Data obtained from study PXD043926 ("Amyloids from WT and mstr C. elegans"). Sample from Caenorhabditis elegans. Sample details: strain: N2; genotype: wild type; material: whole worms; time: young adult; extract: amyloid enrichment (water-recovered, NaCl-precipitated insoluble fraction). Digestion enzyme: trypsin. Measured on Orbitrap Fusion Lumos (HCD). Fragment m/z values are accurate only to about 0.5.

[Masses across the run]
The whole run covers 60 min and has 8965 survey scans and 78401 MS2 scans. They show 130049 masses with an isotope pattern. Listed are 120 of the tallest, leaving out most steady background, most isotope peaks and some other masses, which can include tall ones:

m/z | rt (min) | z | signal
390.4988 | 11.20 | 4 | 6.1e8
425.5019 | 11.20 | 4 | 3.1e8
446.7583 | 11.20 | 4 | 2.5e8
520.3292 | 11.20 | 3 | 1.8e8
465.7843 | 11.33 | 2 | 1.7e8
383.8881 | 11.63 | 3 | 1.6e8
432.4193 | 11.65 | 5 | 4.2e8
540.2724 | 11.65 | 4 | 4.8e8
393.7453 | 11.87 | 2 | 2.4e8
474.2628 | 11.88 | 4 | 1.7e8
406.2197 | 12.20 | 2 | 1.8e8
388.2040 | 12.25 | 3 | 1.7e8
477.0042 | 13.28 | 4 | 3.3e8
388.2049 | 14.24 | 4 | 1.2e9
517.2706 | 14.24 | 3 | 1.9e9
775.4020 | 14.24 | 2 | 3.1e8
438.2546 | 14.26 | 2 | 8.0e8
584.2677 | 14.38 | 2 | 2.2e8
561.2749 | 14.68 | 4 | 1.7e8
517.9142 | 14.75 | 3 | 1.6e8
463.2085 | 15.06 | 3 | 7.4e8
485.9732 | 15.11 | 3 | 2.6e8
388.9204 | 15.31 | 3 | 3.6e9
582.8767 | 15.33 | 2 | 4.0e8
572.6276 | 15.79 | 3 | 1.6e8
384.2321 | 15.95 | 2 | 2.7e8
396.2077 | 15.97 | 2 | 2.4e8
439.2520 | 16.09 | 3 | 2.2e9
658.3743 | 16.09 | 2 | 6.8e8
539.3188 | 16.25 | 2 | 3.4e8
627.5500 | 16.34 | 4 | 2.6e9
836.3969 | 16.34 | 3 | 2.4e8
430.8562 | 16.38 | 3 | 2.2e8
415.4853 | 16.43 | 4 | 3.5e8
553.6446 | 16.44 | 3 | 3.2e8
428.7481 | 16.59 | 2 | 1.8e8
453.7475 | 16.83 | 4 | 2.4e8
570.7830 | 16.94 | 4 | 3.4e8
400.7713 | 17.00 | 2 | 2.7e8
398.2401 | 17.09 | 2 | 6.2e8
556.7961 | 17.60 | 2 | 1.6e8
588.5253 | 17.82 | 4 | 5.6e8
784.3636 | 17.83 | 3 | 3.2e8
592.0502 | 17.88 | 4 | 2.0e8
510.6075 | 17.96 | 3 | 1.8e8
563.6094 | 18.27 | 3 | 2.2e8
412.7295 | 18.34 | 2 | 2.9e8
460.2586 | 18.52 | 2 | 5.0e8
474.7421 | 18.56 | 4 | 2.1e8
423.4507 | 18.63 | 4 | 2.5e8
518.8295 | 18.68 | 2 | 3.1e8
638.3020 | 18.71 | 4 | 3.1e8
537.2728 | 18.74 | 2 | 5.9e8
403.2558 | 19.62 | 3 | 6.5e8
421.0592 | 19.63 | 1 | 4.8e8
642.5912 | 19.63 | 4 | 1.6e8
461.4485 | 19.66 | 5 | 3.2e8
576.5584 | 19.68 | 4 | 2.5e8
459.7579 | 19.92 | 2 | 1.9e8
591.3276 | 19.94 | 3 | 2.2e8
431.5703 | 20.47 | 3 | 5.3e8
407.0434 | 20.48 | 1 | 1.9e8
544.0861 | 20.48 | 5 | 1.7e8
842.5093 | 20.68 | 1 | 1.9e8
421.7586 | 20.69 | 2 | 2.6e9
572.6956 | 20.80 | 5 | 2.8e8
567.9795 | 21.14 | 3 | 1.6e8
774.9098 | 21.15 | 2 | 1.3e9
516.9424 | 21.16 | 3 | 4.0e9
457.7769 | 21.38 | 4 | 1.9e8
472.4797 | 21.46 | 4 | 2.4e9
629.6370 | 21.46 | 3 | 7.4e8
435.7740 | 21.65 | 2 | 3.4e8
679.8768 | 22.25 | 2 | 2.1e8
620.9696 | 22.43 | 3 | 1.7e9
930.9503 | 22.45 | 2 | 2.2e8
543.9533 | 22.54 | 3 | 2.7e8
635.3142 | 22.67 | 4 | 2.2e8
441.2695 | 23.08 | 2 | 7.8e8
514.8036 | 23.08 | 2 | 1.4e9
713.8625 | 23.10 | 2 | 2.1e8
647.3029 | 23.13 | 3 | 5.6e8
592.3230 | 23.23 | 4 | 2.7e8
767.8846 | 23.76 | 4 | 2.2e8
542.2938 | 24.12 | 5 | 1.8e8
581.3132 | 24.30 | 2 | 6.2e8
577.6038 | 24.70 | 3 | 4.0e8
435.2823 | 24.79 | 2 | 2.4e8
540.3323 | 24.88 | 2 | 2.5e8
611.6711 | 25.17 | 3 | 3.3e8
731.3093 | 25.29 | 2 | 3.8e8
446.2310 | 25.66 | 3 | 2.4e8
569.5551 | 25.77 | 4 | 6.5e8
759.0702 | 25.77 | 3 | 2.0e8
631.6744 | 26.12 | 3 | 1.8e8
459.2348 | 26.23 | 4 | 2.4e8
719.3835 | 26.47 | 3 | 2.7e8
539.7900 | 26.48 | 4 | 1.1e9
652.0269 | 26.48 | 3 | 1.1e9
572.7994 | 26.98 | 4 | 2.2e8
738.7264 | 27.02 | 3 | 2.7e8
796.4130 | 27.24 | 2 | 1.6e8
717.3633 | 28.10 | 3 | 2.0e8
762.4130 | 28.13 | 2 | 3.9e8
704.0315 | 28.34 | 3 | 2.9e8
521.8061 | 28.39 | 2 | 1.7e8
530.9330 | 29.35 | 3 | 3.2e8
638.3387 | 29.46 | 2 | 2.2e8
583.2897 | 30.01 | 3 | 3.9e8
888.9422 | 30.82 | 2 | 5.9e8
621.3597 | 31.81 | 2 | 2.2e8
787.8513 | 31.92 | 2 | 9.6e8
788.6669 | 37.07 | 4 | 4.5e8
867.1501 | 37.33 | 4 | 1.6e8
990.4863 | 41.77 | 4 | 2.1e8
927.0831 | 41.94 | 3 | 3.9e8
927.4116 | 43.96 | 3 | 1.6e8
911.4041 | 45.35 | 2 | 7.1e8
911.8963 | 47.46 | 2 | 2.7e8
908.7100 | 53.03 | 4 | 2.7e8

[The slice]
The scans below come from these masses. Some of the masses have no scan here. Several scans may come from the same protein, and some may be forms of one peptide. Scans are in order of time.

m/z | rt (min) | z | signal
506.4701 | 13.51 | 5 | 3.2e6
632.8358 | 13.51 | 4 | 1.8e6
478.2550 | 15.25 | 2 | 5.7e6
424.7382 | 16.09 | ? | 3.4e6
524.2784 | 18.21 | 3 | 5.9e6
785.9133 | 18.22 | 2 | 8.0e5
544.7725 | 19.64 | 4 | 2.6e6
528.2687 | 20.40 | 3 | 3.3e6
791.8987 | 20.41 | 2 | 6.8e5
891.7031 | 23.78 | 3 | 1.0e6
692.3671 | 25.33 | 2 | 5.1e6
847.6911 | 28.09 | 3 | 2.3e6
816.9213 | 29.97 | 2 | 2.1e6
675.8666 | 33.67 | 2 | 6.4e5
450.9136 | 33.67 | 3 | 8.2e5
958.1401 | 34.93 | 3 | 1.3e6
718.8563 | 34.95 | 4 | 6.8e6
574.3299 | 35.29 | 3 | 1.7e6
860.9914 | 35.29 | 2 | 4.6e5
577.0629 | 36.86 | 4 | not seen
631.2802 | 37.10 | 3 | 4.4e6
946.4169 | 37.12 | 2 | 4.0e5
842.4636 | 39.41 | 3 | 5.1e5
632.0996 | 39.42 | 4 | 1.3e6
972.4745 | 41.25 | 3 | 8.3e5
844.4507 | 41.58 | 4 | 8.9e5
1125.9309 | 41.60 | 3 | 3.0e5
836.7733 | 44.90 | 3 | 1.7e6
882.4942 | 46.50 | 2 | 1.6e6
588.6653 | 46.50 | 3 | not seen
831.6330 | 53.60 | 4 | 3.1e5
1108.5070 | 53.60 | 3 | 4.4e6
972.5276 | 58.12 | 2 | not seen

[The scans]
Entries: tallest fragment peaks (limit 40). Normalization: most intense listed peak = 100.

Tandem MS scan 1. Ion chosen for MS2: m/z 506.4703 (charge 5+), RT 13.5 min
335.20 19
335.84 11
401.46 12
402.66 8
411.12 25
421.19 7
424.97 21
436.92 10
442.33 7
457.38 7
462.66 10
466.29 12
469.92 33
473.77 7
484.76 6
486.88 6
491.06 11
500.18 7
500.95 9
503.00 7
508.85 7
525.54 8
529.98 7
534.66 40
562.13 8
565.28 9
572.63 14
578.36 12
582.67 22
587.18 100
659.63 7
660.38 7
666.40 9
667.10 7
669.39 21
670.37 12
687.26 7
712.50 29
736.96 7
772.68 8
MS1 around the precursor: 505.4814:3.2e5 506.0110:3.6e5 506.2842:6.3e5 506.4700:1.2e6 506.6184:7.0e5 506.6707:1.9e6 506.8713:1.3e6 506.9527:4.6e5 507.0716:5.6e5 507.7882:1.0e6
Ranked matches:
1. ALPIHTSAGHAVTQKPSSTTTTGKH (90%)
Peak labels:
| m/z | ion |
|---|---|
| 442.33 | y4 |
| 508.85 | y10++ |
| 687.26 | y13++ |
| 736.96 | y14++ |
| 772.68 | y15++ |
| 578.36 | b12++ |
| 424.97 | b9++ or y12+++ |

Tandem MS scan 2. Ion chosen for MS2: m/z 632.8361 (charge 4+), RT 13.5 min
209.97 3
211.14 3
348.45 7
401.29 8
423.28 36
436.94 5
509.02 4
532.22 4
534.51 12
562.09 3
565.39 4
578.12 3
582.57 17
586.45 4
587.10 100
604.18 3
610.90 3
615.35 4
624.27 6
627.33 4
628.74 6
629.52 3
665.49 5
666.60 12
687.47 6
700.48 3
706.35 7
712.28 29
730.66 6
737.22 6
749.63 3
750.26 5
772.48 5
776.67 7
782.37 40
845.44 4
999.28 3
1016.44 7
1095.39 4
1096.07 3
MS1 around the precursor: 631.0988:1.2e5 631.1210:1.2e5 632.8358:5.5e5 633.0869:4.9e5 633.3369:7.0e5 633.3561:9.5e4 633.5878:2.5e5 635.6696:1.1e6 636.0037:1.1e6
The same neutral mass as scan 1, at another charge and at about the same time. The peaks in common include scan 1's y13++, y14++ and y15++.
Ranked matches:
1. ALPIHTSAGHAVTQKPSSTTTTGKH (90%)
Peak labels:
| m/z | ion |
|---|---|
| 1016.44 | y10 |
| 687.47 | y13++ |
| 737.22 | y14++ |
| 772.48 | y15++ |
| 666.60 | y20+++ |
| 712.28 | y21+++ |
| 782.37 | y23+++ |
| 532.22 | b5 |
| 615.35 | b6-H2O |

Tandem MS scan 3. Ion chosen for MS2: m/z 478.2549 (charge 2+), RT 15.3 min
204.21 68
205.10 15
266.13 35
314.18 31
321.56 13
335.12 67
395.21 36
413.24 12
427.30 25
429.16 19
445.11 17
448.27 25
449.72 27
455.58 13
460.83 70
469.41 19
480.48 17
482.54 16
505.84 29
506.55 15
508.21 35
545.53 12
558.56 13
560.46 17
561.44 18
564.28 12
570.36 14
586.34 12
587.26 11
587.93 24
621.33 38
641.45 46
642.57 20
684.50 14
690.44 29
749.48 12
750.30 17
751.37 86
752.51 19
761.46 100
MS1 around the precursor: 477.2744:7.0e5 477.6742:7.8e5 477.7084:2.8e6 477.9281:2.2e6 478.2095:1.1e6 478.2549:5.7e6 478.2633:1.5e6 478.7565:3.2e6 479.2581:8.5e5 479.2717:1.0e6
Ranked matches:
1. GHAEILMGK (99%)
Peak labels:
| m/z | ion |
|---|---|
| 204.21 | y2 |
| 335.12 | y3 |
| 448.27 | y4 |
| 561.44 | y5 |
| 690.44 | y6 |
| 761.46 | y7 |
| 266.13 | b3 |
| 395.21 | b4 |
| 508.21 | b5 |
| 621.33 | b6 |
| 469.41 | prec-H2O++ |

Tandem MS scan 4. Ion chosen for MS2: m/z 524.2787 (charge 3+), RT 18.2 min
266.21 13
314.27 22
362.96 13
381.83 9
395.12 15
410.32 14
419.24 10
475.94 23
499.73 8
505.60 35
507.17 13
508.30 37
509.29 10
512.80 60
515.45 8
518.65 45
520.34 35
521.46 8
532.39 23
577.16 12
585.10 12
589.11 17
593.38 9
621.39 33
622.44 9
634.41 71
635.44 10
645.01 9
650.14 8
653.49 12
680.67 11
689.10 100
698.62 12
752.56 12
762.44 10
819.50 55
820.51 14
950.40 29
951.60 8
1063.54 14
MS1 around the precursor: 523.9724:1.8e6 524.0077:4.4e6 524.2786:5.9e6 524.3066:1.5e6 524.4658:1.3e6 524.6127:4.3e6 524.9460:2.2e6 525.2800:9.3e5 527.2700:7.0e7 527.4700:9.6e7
Relative to scan 3, the neutral mass is about 615.32 Da heavier. The peaks in common include that scan's b3, b4, b5 and b6. Moved by the same mass: scan 3's y2 to 819.50 (y7 here), y3 to 950.40 (y8 here), y4 to 1063.54 (y9 here).
Ranked matches:
1. GHAEILMGKNTMIR (99%)
Peak labels:
| m/z | ion |
|---|---|
| 419.24 | y3 |
| 520.34 | y4 |
| 634.41 | y5 |
| 762.44 | y6 |
| 381.83 | y6++ |
| 819.50 | y7 |
| 410.32 | y7++ |
| 950.40 | y8 |
| 475.94 | y8++ |
| 1063.54 | y9 |
| 532.39 | y9++ |
| 589.11 | y10++ |
| 653.49 | y11++ |
| 689.10 | y12++ |
| 505.60 | y13+++ |
| 266.21 | b3 |
| 395.12 | b4 |
| 508.30 | b5 |
| 621.39 | b6 |
| 752.56 | b7 |
| 577.16 | b11++ |
| 593.38 | a6 |
| 518.65 | prec-H2O+++ |
| 509.29 | b5 iso1 |
| 521.46 | y4 iso1 |
| 622.44 | b6 iso1 |
| 635.44 | y5 iso1 |
| 820.51 | y7 iso1 |
| 951.60 | y8 iso1 |

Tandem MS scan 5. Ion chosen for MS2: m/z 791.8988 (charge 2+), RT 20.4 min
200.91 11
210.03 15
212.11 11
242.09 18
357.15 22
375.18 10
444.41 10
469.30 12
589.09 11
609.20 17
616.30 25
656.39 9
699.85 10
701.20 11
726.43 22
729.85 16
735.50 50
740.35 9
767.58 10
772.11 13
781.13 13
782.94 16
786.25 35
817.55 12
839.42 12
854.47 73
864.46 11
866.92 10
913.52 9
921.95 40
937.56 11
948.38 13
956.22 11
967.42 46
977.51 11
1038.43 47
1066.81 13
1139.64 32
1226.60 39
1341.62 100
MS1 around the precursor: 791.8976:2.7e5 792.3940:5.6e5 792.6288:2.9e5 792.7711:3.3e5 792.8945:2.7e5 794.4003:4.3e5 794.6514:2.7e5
Ranked matches:
1. LKDSTAIQYC[+57.0215]IDR (99%)
Peak labels:
| m/z | ion |
|---|---|
| 726.43 | y5 |
| 854.47 | y6 |
| 967.42 | y7 |
| 1038.43 | y8 |
| 1139.64 | y9 |
| 1226.60 | y10 |
| 1341.62 | y11 |
| 735.50 | y12++ |
| 242.09 | b2 |
| 357.15 | b3 |
| 444.41 | b4 |
| 616.30 | b6 |
| 839.42 | b8-H2O |
| 782.94 | prec-H2O++ |

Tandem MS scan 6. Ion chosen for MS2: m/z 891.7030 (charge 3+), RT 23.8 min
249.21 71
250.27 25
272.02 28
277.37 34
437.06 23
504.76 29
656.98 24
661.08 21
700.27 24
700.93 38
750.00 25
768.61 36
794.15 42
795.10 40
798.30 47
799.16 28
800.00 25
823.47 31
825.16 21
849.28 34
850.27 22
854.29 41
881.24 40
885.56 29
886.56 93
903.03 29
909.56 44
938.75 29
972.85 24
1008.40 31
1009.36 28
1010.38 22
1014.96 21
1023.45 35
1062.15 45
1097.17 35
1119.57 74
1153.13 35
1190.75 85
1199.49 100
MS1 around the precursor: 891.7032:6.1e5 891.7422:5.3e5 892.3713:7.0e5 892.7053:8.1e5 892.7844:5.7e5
Ranked matches:
1. IYC[+57.0215]NSC[+57.0215]DDFVSC[+57.0215]GSPITQHC[+57.0215]PR (99%)
Peak labels:
| m/z | ion |
|---|---|
| 272.02 | y2 |
| 1008.40 | y8 |
| 504.76 | y8++ |
| 656.98 | y11++ |
| 700.27 | y12++ |
| 750.00 | y13++ |
| 823.47 | y14++ |
| 881.24 | y15++ |
| 1062.15 | y18++ |
| 854.29 | y21+++ |
| 277.37 | b2 |
| 437.06 | b3 |
| 249.21 | a2 |
| 798.30 | y6 or b6 |
| 938.75 | y16++ or b16++ |

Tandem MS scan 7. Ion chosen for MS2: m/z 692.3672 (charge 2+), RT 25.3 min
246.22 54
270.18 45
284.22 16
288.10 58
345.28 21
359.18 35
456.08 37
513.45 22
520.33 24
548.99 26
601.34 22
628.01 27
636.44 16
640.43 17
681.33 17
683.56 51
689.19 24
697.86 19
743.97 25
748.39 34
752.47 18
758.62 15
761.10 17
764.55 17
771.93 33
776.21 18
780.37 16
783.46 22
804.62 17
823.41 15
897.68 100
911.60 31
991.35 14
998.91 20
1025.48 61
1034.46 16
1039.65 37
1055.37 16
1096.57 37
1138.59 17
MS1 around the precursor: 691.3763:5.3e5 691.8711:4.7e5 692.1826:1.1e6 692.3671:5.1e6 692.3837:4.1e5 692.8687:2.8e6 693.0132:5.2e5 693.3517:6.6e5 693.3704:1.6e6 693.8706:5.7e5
Ranked matches:
1. [+42.0106]-SSAAKNFYQVVK (99%)
Peak labels:
| m/z | ion |
|---|---|
| 246.22 | y2 |
| 345.28 | y3 |
| 636.44 | y5 |
| 783.46 | y6 |
| 897.68 | y7 |
| 1025.48 | y8 |
| 513.45 | y8++ |
| 1096.57 | y9 |
| 548.99 | y9++ |
| 628.01 | y11++ |
| 288.10 | b3 |
| 359.18 | b4 |
| 601.34 | b6 |
| 748.39 | b7 |
| 911.60 | b8 |
| 1039.65 | b9 |
| 520.33 | b9++ |
| 1138.59 | b10 |
| 270.18 | b3-H2O |
| 683.56 | prec-H2O++ |

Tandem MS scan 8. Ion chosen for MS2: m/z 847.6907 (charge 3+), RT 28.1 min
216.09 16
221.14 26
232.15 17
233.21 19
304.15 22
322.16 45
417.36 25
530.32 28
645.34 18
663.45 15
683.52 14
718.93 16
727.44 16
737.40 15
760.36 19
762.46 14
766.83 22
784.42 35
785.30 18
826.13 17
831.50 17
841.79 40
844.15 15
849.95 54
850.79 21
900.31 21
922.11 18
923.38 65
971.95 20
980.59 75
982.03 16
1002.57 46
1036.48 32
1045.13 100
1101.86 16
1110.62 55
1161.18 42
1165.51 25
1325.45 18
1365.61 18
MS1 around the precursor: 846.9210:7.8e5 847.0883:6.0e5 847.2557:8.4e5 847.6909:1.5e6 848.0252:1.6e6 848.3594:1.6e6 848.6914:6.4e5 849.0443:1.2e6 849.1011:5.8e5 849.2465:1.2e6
Ranked matches:
1. GYTMENFMNQC[+57.0215]YGNADDLGKGR (99%)
Peak labels:
| m/z | ion |
|---|---|
| 232.15 | y2 |
| 417.36 | y4 |
| 530.32 | y5 |
| 645.34 | y6 |
| 760.36 | y7 |
| 831.50 | y8 |
| 1002.57 | y10 |
| 1165.51 | y11 |
| 1325.45 | y12 |
| 663.45 | y12++ |
| 727.44 | y13++ |
| 784.42 | y14++ |
| 849.95 | y15++ |
| 923.38 | y16++ |
| 980.59 | y17++ |
| 1045.13 | y18++ |
| 1110.62 | y19++ |
| 1161.18 | y20++ |
| 221.14 | b2 |
| 322.16 | b3 |
| 304.15 | b3-H2O |
| 841.79 | prec-H2O+++ |

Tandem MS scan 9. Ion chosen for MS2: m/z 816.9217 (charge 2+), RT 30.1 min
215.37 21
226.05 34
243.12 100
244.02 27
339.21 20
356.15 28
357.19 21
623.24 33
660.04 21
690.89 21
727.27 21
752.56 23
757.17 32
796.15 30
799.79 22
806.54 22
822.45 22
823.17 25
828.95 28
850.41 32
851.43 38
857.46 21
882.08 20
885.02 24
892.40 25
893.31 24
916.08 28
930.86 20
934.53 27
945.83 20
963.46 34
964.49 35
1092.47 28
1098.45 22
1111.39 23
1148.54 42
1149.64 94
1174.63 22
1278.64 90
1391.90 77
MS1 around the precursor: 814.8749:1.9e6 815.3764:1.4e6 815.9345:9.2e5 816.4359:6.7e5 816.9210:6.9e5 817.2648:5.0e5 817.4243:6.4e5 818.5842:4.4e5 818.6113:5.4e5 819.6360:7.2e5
Ranked matches:
1. NQLEGQINLYDAVR (90%)
Peak labels:
| m/z | ion |
|---|---|
| 623.24 | y5 |
| 850.41 | y7 |
| 963.46 | y8 |
| 1148.54 | y10 |
| 243.12 | b2 |
| 356.15 | b3 |
| 226.05 | b2-NH3 |
| 339.21 | b3-NH3 |

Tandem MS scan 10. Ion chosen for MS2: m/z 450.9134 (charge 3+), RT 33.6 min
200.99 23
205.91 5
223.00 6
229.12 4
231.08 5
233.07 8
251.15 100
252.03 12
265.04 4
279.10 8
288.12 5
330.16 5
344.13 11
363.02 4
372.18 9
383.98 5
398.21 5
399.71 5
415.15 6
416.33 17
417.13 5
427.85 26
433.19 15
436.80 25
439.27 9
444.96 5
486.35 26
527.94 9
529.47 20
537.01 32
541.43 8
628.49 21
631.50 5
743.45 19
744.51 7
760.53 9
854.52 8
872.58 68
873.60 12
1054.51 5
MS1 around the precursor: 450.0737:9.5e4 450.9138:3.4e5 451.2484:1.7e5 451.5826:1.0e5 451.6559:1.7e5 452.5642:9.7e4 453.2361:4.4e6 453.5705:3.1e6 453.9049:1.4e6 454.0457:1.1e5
Ranked matches:
1. DYTVEDVLKLR (99%)
Peak labels:
| m/z | ion |
|---|---|
| 288.12 | y2 |
| 416.33 | y3 |
| 529.47 | y4 |
| 628.49 | y5 |
| 743.45 | y6 |
| 372.18 | y6++ |
| 872.58 | y7 |
| 436.80 | y7++ |
| 486.35 | y8++ |
| 537.01 | y9++ |
| 279.10 | b2 |
| 854.52 | y7-H2O |
| 427.85 | y7-H2O++ |
| 527.94 | y9-H2O++ |
| 251.15 | a2 |
| 444.96 | prec-H2O+++ |
| 744.51 | y6 iso1 |
| 873.60 | y7 iso1 |

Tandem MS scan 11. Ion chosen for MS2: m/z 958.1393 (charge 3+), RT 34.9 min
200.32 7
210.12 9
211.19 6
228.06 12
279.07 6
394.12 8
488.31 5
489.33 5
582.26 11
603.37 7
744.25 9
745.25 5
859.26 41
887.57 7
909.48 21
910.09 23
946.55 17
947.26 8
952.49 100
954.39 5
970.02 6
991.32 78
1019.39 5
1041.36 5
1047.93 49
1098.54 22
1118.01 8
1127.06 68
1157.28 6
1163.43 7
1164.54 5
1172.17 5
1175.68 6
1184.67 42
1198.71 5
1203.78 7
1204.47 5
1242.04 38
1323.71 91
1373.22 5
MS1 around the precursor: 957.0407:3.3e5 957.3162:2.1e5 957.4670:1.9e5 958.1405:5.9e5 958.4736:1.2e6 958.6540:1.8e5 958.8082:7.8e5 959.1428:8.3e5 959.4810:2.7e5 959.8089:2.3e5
Ranked matches:
1. QVYDDGTLYTPEVLDMTTEELRKR (90%)
Peak labels:
| m/z | ion |
|---|---|
| 1163.43 | y9 |
| 582.26 | y9++ |
| 859.26 | y14++ |
| 909.48 | y15++ |
| 991.32 | y16++ |
| 1047.93 | y17++ |
| 1098.54 | y18++ |
| 1127.06 | y19++ |
| 1242.04 | y21++ |
| 228.06 | b2 |
| 210.12 | b2-H2O |
| 488.31 | b4-H2O |
| 603.37 | b5-H2O |
| 1198.71 | b21-H2O++ |
| 200.32 | a2 |
| 952.49 | prec-H2O+++ |
| 1164.54 | y9 iso1 |

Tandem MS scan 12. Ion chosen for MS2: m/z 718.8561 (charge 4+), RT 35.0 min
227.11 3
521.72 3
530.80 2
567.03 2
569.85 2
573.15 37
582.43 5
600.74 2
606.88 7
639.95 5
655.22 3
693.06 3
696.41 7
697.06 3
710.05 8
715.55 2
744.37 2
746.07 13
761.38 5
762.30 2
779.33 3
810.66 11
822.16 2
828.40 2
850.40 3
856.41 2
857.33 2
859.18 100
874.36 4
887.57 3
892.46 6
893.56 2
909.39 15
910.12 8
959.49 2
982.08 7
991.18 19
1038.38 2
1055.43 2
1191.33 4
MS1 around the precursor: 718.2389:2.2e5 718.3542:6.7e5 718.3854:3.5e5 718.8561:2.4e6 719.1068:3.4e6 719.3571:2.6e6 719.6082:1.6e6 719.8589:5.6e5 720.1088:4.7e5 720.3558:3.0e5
The same neutral mass as scan 11, at another charge and at about the same time. Recurring here: that scan's y9++, y14++, y15++ and y16++.
Ranked matches:
1. QVYDDGTLYTPEVLDMTTEELRKR (90%)
Peak labels:
| m/z | ion |
|---|---|
| 582.43 | y9++ |
| 639.95 | y10++ |
| 696.41 | y11++ |
| 746.07 | y12++ |
| 810.66 | y13++ |
| 859.18 | y14++ |
| 573.15 | y14+++ |
| 909.39 | y15++ |
| 606.88 | y15+++ |
| 991.18 | y16++ |
| 779.33 | b7 |
| 892.46 | b8 |
| 1055.43 | b9 |
| 982.08 | y16-H2O++ |
| 761.38 | b7-H2O |
| 874.36 | b8-H2O |
| 893.56 | b8 iso1 |

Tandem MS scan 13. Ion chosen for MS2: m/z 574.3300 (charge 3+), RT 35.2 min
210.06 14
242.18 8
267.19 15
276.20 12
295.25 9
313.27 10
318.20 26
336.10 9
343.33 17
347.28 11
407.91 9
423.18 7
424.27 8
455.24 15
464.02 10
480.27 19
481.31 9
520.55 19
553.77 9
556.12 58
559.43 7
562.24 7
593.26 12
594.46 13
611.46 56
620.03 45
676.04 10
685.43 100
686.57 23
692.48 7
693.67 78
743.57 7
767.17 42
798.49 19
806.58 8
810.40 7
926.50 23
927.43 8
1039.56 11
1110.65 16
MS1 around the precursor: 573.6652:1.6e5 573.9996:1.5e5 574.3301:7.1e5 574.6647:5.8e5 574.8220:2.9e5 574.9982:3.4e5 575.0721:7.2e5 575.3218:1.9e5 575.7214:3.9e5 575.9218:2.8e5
Ranked matches:
1. TSFFQALQIPTKIAR (99%)
Peak labels:
| m/z | ion |
|---|---|
| 685.43 | y6 |
| 343.33 | y6++ |
| 798.49 | y7 |
| 267.19 | y7+++ |
| 926.50 | y8 |
| 464.02 | y8++ |
| 1039.56 | y9 |
| 520.55 | y9++ |
| 347.28 | y9+++ |
| 1110.65 | y10 |
| 556.12 | y10++ |
| 620.03 | y11++ |
| 693.67 | y12++ |
| 767.17 | y13++ |
| 810.40 | y14++ |
| 336.10 | b3 |
| 242.18 | b4++ |
| 318.20 | b3-H2O |
| 593.26 | b5-H2O |
| 686.57 | y6 iso1 |
| 927.43 | y8 iso1 |

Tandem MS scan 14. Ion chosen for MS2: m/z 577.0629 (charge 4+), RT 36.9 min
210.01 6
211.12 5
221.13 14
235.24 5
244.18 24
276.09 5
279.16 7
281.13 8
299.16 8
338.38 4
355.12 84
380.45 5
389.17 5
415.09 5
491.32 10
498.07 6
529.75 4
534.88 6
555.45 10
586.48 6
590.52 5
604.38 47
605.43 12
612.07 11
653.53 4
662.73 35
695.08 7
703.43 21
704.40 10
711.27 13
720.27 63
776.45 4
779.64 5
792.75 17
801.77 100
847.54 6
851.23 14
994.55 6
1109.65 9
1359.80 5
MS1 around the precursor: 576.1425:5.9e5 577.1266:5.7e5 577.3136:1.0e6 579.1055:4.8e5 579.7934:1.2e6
Ranked matches: no confident match

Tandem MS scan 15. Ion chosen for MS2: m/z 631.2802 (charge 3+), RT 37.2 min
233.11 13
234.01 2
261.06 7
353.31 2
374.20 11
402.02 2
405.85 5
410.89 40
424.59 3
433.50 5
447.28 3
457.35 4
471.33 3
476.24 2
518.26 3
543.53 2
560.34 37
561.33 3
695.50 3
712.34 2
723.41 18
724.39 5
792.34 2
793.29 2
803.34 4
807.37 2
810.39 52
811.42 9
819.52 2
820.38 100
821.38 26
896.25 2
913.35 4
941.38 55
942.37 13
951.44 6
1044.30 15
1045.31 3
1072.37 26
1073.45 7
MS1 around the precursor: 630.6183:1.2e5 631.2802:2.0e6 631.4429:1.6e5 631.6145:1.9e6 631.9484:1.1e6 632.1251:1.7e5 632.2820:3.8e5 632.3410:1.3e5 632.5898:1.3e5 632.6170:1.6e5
Ranked matches:
1. FRDFEDMMPYWAQR (99%)
Peak labels:
| m/z | ion |
|---|---|
| 374.20 | y3 |
| 560.34 | y4 |
| 723.41 | y5 |
| 820.38 | y6 |
| 410.89 | y6++ |
| 951.44 | y7 |
| 476.24 | y7++ |
| 810.39 | b6 |
| 405.85 | b6++ |
| 941.38 | b7 |
| 471.33 | b7++ |
| 1072.37 | b8 |
| 803.34 | y6-NH3 |
| 792.34 | b6-H2O |
| 793.29 | b6-NH3 |
| 561.33 | y4 iso1 |
| 724.39 | y5 iso1 |
| 811.42 | b6 iso1 |
| 821.38 | y6 iso1 |
| 942.37 | b7 iso1 |
| 1073.45 | b8 iso1 |

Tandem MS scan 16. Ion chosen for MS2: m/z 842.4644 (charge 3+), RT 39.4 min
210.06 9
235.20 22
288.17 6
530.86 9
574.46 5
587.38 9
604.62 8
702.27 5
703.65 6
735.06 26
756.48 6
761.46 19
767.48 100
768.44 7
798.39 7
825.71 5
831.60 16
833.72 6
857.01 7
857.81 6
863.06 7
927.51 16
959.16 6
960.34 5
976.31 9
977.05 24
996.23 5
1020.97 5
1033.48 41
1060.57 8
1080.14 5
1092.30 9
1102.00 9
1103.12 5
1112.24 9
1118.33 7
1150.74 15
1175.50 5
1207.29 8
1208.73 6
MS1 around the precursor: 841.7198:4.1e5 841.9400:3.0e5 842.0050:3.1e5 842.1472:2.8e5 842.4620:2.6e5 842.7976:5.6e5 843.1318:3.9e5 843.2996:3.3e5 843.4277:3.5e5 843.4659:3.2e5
Ranked matches:
1. LLPHIVENVGFVFTKEDLGEIR (90%)
Peak labels:
| m/z | ion |
|---|---|
| 288.17 | y2 |
| 587.38 | y5 |
| 702.27 | y6 |
| 831.60 | y7 |
| 1060.57 | y9 |
| 530.86 | y9++ |
| 604.62 | y10++ |
| 976.31 | y17++ |
| 1033.48 | y18++ |
| 1102.00 | y19++ |
| 735.06 | y19+++ |
| 767.48 | y20+++ |
| 574.46 | b5 |
| 761.46 | y20-H2O+++ or y20-NH3+++ |

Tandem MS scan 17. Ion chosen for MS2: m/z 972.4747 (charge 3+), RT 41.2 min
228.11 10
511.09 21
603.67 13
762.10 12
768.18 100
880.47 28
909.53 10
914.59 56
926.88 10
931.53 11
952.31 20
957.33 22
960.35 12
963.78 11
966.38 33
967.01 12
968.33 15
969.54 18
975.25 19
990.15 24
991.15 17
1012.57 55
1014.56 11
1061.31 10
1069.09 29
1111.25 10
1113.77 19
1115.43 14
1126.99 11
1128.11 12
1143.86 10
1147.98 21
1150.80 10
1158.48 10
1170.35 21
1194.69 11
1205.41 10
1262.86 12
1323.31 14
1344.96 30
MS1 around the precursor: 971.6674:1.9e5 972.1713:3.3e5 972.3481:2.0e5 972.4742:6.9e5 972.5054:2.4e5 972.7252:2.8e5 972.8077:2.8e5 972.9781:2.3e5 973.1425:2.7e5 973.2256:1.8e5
Ranked matches:
1. QVYDDGTLYTPEVLDMTTEELRK[+43.0058]R (30%)
Peak labels:
| m/z | ion |
|---|---|
| 880.47 | y14++ |
| 1012.57 | y16++ |
| 1069.09 | y17++ |
| 1147.98 | y19++ |
| 1205.41 | y20++ |
| 1344.96 | y22++ |
| 228.11 | b2 |
| 914.59 | b23+++ |
| 966.38 | prec-H2O+++ |

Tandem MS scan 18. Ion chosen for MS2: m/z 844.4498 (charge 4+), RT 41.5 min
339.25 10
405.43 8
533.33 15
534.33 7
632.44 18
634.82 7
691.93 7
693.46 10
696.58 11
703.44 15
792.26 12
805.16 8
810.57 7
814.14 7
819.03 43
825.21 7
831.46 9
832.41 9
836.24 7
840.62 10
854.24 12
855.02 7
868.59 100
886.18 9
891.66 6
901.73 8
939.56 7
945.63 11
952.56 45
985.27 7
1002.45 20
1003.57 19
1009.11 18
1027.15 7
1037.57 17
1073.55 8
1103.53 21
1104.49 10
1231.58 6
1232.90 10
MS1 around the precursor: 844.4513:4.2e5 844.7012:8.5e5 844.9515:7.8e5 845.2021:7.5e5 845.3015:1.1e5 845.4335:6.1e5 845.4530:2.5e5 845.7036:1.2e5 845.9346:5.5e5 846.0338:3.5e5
Ranked matches:
1. GANKLWQLLHTEPFVPALGAQTGNQAVQMVR (90%)
Peak labels:
| m/z | ion |
|---|---|
| 405.43 | y3 |
| 533.33 | y4 |
| 632.44 | y5 |
| 703.44 | y6 |
| 831.46 | y7 |
| 945.63 | y8 |
| 1103.53 | y10 |
| 1231.58 | y11 |
| 1232.90 | y23++ |
| 696.58 | b12++ |
| 1037.57 | b19++ |
| 691.93 | b19+++ |
| 891.66 | b25+++ |
| 1002.45 | y9 or y27+++ |
| 534.33 | y4 iso1 |
| 1104.49 | y10 iso1 |

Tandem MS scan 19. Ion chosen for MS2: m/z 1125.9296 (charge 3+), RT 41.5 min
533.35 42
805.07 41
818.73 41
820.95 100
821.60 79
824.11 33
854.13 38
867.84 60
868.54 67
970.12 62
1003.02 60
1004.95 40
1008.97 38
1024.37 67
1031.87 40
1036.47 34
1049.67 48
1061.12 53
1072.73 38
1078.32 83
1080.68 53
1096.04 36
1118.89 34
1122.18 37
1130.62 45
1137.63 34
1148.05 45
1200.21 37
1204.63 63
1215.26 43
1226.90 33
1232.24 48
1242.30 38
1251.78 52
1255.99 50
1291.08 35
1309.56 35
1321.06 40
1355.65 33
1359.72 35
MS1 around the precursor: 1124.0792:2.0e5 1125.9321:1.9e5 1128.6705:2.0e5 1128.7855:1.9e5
Ranked matches:
1. GANKLWQLLHTEPFVPALGAQTGNQAVQMVR with an M+1 precursor (30%)
2. GAN[+0.9840]KLWQLLHTEPFVPALGAQTGNQAVQMVR (10%)
Peak labels, taking the likeliest candidate:
| m/z | ion |
|---|---|
| 533.35 | y4 |
| 1359.72 | y13 |
| 820.95 | y16++ |
| 818.73 | b14++ |
| 867.84 | b15++ |
| 1008.97 | b18++ |
| 1072.73 | b20++ |

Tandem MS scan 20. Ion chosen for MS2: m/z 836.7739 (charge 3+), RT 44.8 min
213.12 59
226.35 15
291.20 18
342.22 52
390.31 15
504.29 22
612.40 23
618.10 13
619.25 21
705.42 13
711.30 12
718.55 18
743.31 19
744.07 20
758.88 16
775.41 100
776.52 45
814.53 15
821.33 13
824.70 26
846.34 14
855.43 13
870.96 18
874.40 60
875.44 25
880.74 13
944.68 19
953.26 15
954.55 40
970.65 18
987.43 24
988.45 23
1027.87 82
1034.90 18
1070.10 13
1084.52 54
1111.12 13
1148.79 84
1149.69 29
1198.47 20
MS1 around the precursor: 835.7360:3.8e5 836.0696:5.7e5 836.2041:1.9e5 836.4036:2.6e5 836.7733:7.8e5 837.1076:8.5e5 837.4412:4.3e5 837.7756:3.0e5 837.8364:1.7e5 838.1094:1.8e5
Ranked matches:
1. LVELFEEYPKC[+57.0215]LLVGVDNVGSK (99%)
Peak labels:
| m/z | ion |
|---|---|
| 291.20 | y3 |
| 390.31 | y4 |
| 504.29 | y5 |
| 619.25 | y6 |
| 775.41 | y8 |
| 874.40 | y9 |
| 987.43 | y10 |
| 743.31 | y14++ |
| 1027.87 | y18++ |
| 1084.52 | y19++ |
| 1148.79 | y20++ |
| 1198.47 | y21++ |
| 213.12 | b2 |
| 342.22 | b3 |
| 776.52 | y8 iso1 |
| 875.44 | y9 iso1 |

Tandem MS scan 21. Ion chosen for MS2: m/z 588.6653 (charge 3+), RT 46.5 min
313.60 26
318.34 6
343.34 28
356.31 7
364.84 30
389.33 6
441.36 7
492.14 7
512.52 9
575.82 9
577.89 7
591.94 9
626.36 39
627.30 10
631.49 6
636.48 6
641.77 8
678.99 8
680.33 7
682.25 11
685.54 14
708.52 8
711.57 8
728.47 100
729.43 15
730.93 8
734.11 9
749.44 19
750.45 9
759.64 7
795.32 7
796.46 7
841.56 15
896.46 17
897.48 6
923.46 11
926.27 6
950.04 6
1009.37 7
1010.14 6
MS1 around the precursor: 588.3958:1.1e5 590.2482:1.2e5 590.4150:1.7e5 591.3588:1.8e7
Compared with scan 13, the neutral mass is about 43.01 Da heavier. Shifted by that mass, divided by the ion's charge: scan 13's y6 to 728.47, y6++ to 364.84, y7 to 841.56.
Ranked matches:
1. TSFFQALQIPTK[+43.0058]IAR (85%)
Peak labels:
| m/z | ion |
|---|---|
| 631.49 | y5 |
| 728.47 | y6 |
| 364.84 | y6++ |
| 841.56 | y7 |
| 682.25 | b6 |
| 795.32 | b7 |
| 923.46 | b8 |
| 711.57 | y6-NH3 |
| 389.33 | b7-H2O++ |
| 729.43 | y6 iso1 |

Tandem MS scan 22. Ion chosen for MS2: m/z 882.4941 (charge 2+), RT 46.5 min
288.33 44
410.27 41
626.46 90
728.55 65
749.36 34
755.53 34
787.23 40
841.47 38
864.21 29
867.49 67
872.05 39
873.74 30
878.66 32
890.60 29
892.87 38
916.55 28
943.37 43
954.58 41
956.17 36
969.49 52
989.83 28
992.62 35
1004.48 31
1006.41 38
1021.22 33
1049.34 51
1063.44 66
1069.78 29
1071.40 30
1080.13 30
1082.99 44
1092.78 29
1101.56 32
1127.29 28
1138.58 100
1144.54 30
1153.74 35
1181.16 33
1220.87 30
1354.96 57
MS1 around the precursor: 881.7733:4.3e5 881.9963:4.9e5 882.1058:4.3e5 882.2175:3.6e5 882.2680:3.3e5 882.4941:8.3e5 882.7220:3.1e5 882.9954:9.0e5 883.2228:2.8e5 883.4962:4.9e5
Ranked matches:
1. TSFFQALQIPTK[+43.0058]IAR (35%)
Peak labels:
| m/z | ion |
|---|---|
| 728.55 | y6 |
| 841.47 | y7 |
| 969.49 | y8 |
| 1082.99 | y9 |
| 1153.74 | y10 |
| 873.74 | prec-H2O++ |

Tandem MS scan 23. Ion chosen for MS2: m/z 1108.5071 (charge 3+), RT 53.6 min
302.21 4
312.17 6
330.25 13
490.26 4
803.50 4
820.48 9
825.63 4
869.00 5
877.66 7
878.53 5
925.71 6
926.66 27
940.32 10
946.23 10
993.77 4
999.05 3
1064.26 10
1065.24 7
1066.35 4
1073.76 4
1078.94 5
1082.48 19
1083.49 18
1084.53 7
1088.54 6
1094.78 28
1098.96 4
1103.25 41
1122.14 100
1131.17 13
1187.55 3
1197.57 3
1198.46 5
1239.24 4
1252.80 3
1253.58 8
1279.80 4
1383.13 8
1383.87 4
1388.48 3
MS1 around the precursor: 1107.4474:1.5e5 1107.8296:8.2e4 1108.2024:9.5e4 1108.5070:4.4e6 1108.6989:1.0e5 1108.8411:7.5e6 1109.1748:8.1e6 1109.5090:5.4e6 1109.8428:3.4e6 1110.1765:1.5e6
Ranked matches:
1. [+42.0106]-SSLC[+57.0215]PYTGRPTGLFRDFEDMMPYWAQR (90%)
Peak labels:
| m/z | ion |
|---|---|
| 820.48 | y6 |
| 1082.48 | y8 |
| 1197.57 | y9 |
| 946.23 | y14++ |
| 330.25 | b3 |
| 490.26 | b4 |
| 1064.26 | b18++ |
| 1252.80 | b21++ |
| 803.50 | y6-NH3 |
| 312.17 | b3-H2O |
| 302.21 | a3 |

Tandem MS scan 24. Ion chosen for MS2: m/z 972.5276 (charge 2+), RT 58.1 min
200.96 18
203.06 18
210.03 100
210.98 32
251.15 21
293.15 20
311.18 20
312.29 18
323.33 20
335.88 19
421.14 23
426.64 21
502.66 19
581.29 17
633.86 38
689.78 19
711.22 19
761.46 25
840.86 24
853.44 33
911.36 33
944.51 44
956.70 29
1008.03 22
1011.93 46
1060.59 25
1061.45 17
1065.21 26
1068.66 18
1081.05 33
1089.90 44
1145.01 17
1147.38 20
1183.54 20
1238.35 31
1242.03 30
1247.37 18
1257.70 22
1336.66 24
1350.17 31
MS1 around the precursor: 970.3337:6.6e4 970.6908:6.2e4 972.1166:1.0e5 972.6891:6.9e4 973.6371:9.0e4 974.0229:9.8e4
Ranked matches: no confident match

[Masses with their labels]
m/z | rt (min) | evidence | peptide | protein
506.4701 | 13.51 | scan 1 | ALPIHTSAGHAVTQKPSSTTTTGKH | sip-1
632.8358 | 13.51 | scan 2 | ALPIHTSAGHAVTQKPSSTTTTGKH | sip-1
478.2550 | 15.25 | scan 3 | GHAEILMGK | rplp-0
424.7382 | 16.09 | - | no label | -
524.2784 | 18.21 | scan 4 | GHAEILMGKNTMIR | rplp-0
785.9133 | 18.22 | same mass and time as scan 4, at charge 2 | GHAEILMGKNTMIR | rplp-0
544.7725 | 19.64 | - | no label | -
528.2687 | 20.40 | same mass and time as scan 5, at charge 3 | LKDSTAIQYC[+57.0215]IDR | icl-1
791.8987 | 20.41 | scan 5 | LKDSTAIQYC[+57.0215]IDR | icl-1
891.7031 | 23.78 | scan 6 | IYC[+57.0215]NSC[+57.0215]DDFVSC[+57.0215]GSPITQHC[+57.0215]PR | UPAR/Ly6 domain-containing protein (O17890)
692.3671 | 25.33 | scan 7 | [+42.0106]-SSAAKNFYQVVK | icl-1
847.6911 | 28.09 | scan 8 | GYTMENFMNQC[+57.0215]YGNADDLGKGR | bckd-1A
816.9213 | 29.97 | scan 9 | NQLEGQINLYDAVR | icl-1
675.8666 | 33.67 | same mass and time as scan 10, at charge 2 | DYTVEDVLKLR | icl-1
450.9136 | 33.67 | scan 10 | DYTVEDVLKLR | icl-1
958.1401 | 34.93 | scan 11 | QVYDDGTLYTPEVLDMTTEELRKR | rplp-0
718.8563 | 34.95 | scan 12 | QVYDDGTLYTPEVLDMTTEELRKR | rplp-0
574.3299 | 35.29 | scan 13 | TSFFQALQIPTKIAR | rplp-0
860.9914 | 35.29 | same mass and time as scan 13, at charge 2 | TSFFQALQIPTKIAR | rplp-0
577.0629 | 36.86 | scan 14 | no label | -
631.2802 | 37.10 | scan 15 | FRDFEDMMPYWAQR | sip-1
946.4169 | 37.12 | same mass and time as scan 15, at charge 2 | FRDFEDMMPYWAQR | sip-1
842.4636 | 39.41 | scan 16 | LLPHIVENVGFVFTKEDLGEIR | rplp-0
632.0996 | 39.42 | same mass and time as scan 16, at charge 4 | LLPHIVENVGFVFTKEDLGEIR | rplp-0
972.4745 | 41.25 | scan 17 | QVYDDGTLYTPEVLDMTTEELRK[+43.0058]R (only a guess) | rplp-0, if the peptide is right
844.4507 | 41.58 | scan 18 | GANKLWQLLHTEPFVPALGAQTGNQAVQMVR | icl-1
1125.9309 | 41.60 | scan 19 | GANKLWQLLHTEPFVPALGAQTGNQAVQMVR with an M+1 precursor (only a guess) | icl-1, if the peptide is right
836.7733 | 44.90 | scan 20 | LVELFEEYPKC[+57.0215]LLVGVDNVGSK | rplp-0
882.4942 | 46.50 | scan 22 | TSFFQALQIPTK[+43.0058]IAR (only a guess) | rplp-0, if the peptide is right
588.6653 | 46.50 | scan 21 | TSFFQALQIPTK[+43.0058]IAR | rplp-0
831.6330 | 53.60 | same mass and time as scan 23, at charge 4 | [+42.0106]-SSLC[+57.0215]PYTGRPTGLFRDFEDMMPYWAQR | sip-1
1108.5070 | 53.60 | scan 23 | [+42.0106]-SSLC[+57.0215]PYTGRPTGLFRDFEDMMPYWAQR | sip-1
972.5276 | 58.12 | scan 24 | no label | -

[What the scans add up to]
- Scans 1, 2, 15 and 23: 3 peptides of Stress-induced protein 1 (sip-1, Q20363). These scans cover residues 2-28 and 135-159 of its 159 residues.
- Scans 3, 4, 11, 12, 13, 16, 20 and 21: 6 peptides of Large ribosomal subunit protein uL10 (rplp-0, Q93572). These scans cover residues 17-38, 49-62, 78-99, 135-149 and 191-214 of its 312 residues. Scans 17 and 22 may belong here too.
- Scans 5, 7, 9, 10 and 18: 5 peptides of Bifunctional glyoxylate cycle protein (icl-1, Q10663). These scans cover residues 2-13, 26-36, 49-79, 262-274 and 562-575 of its 968 residues. Scan 19 may belong here too.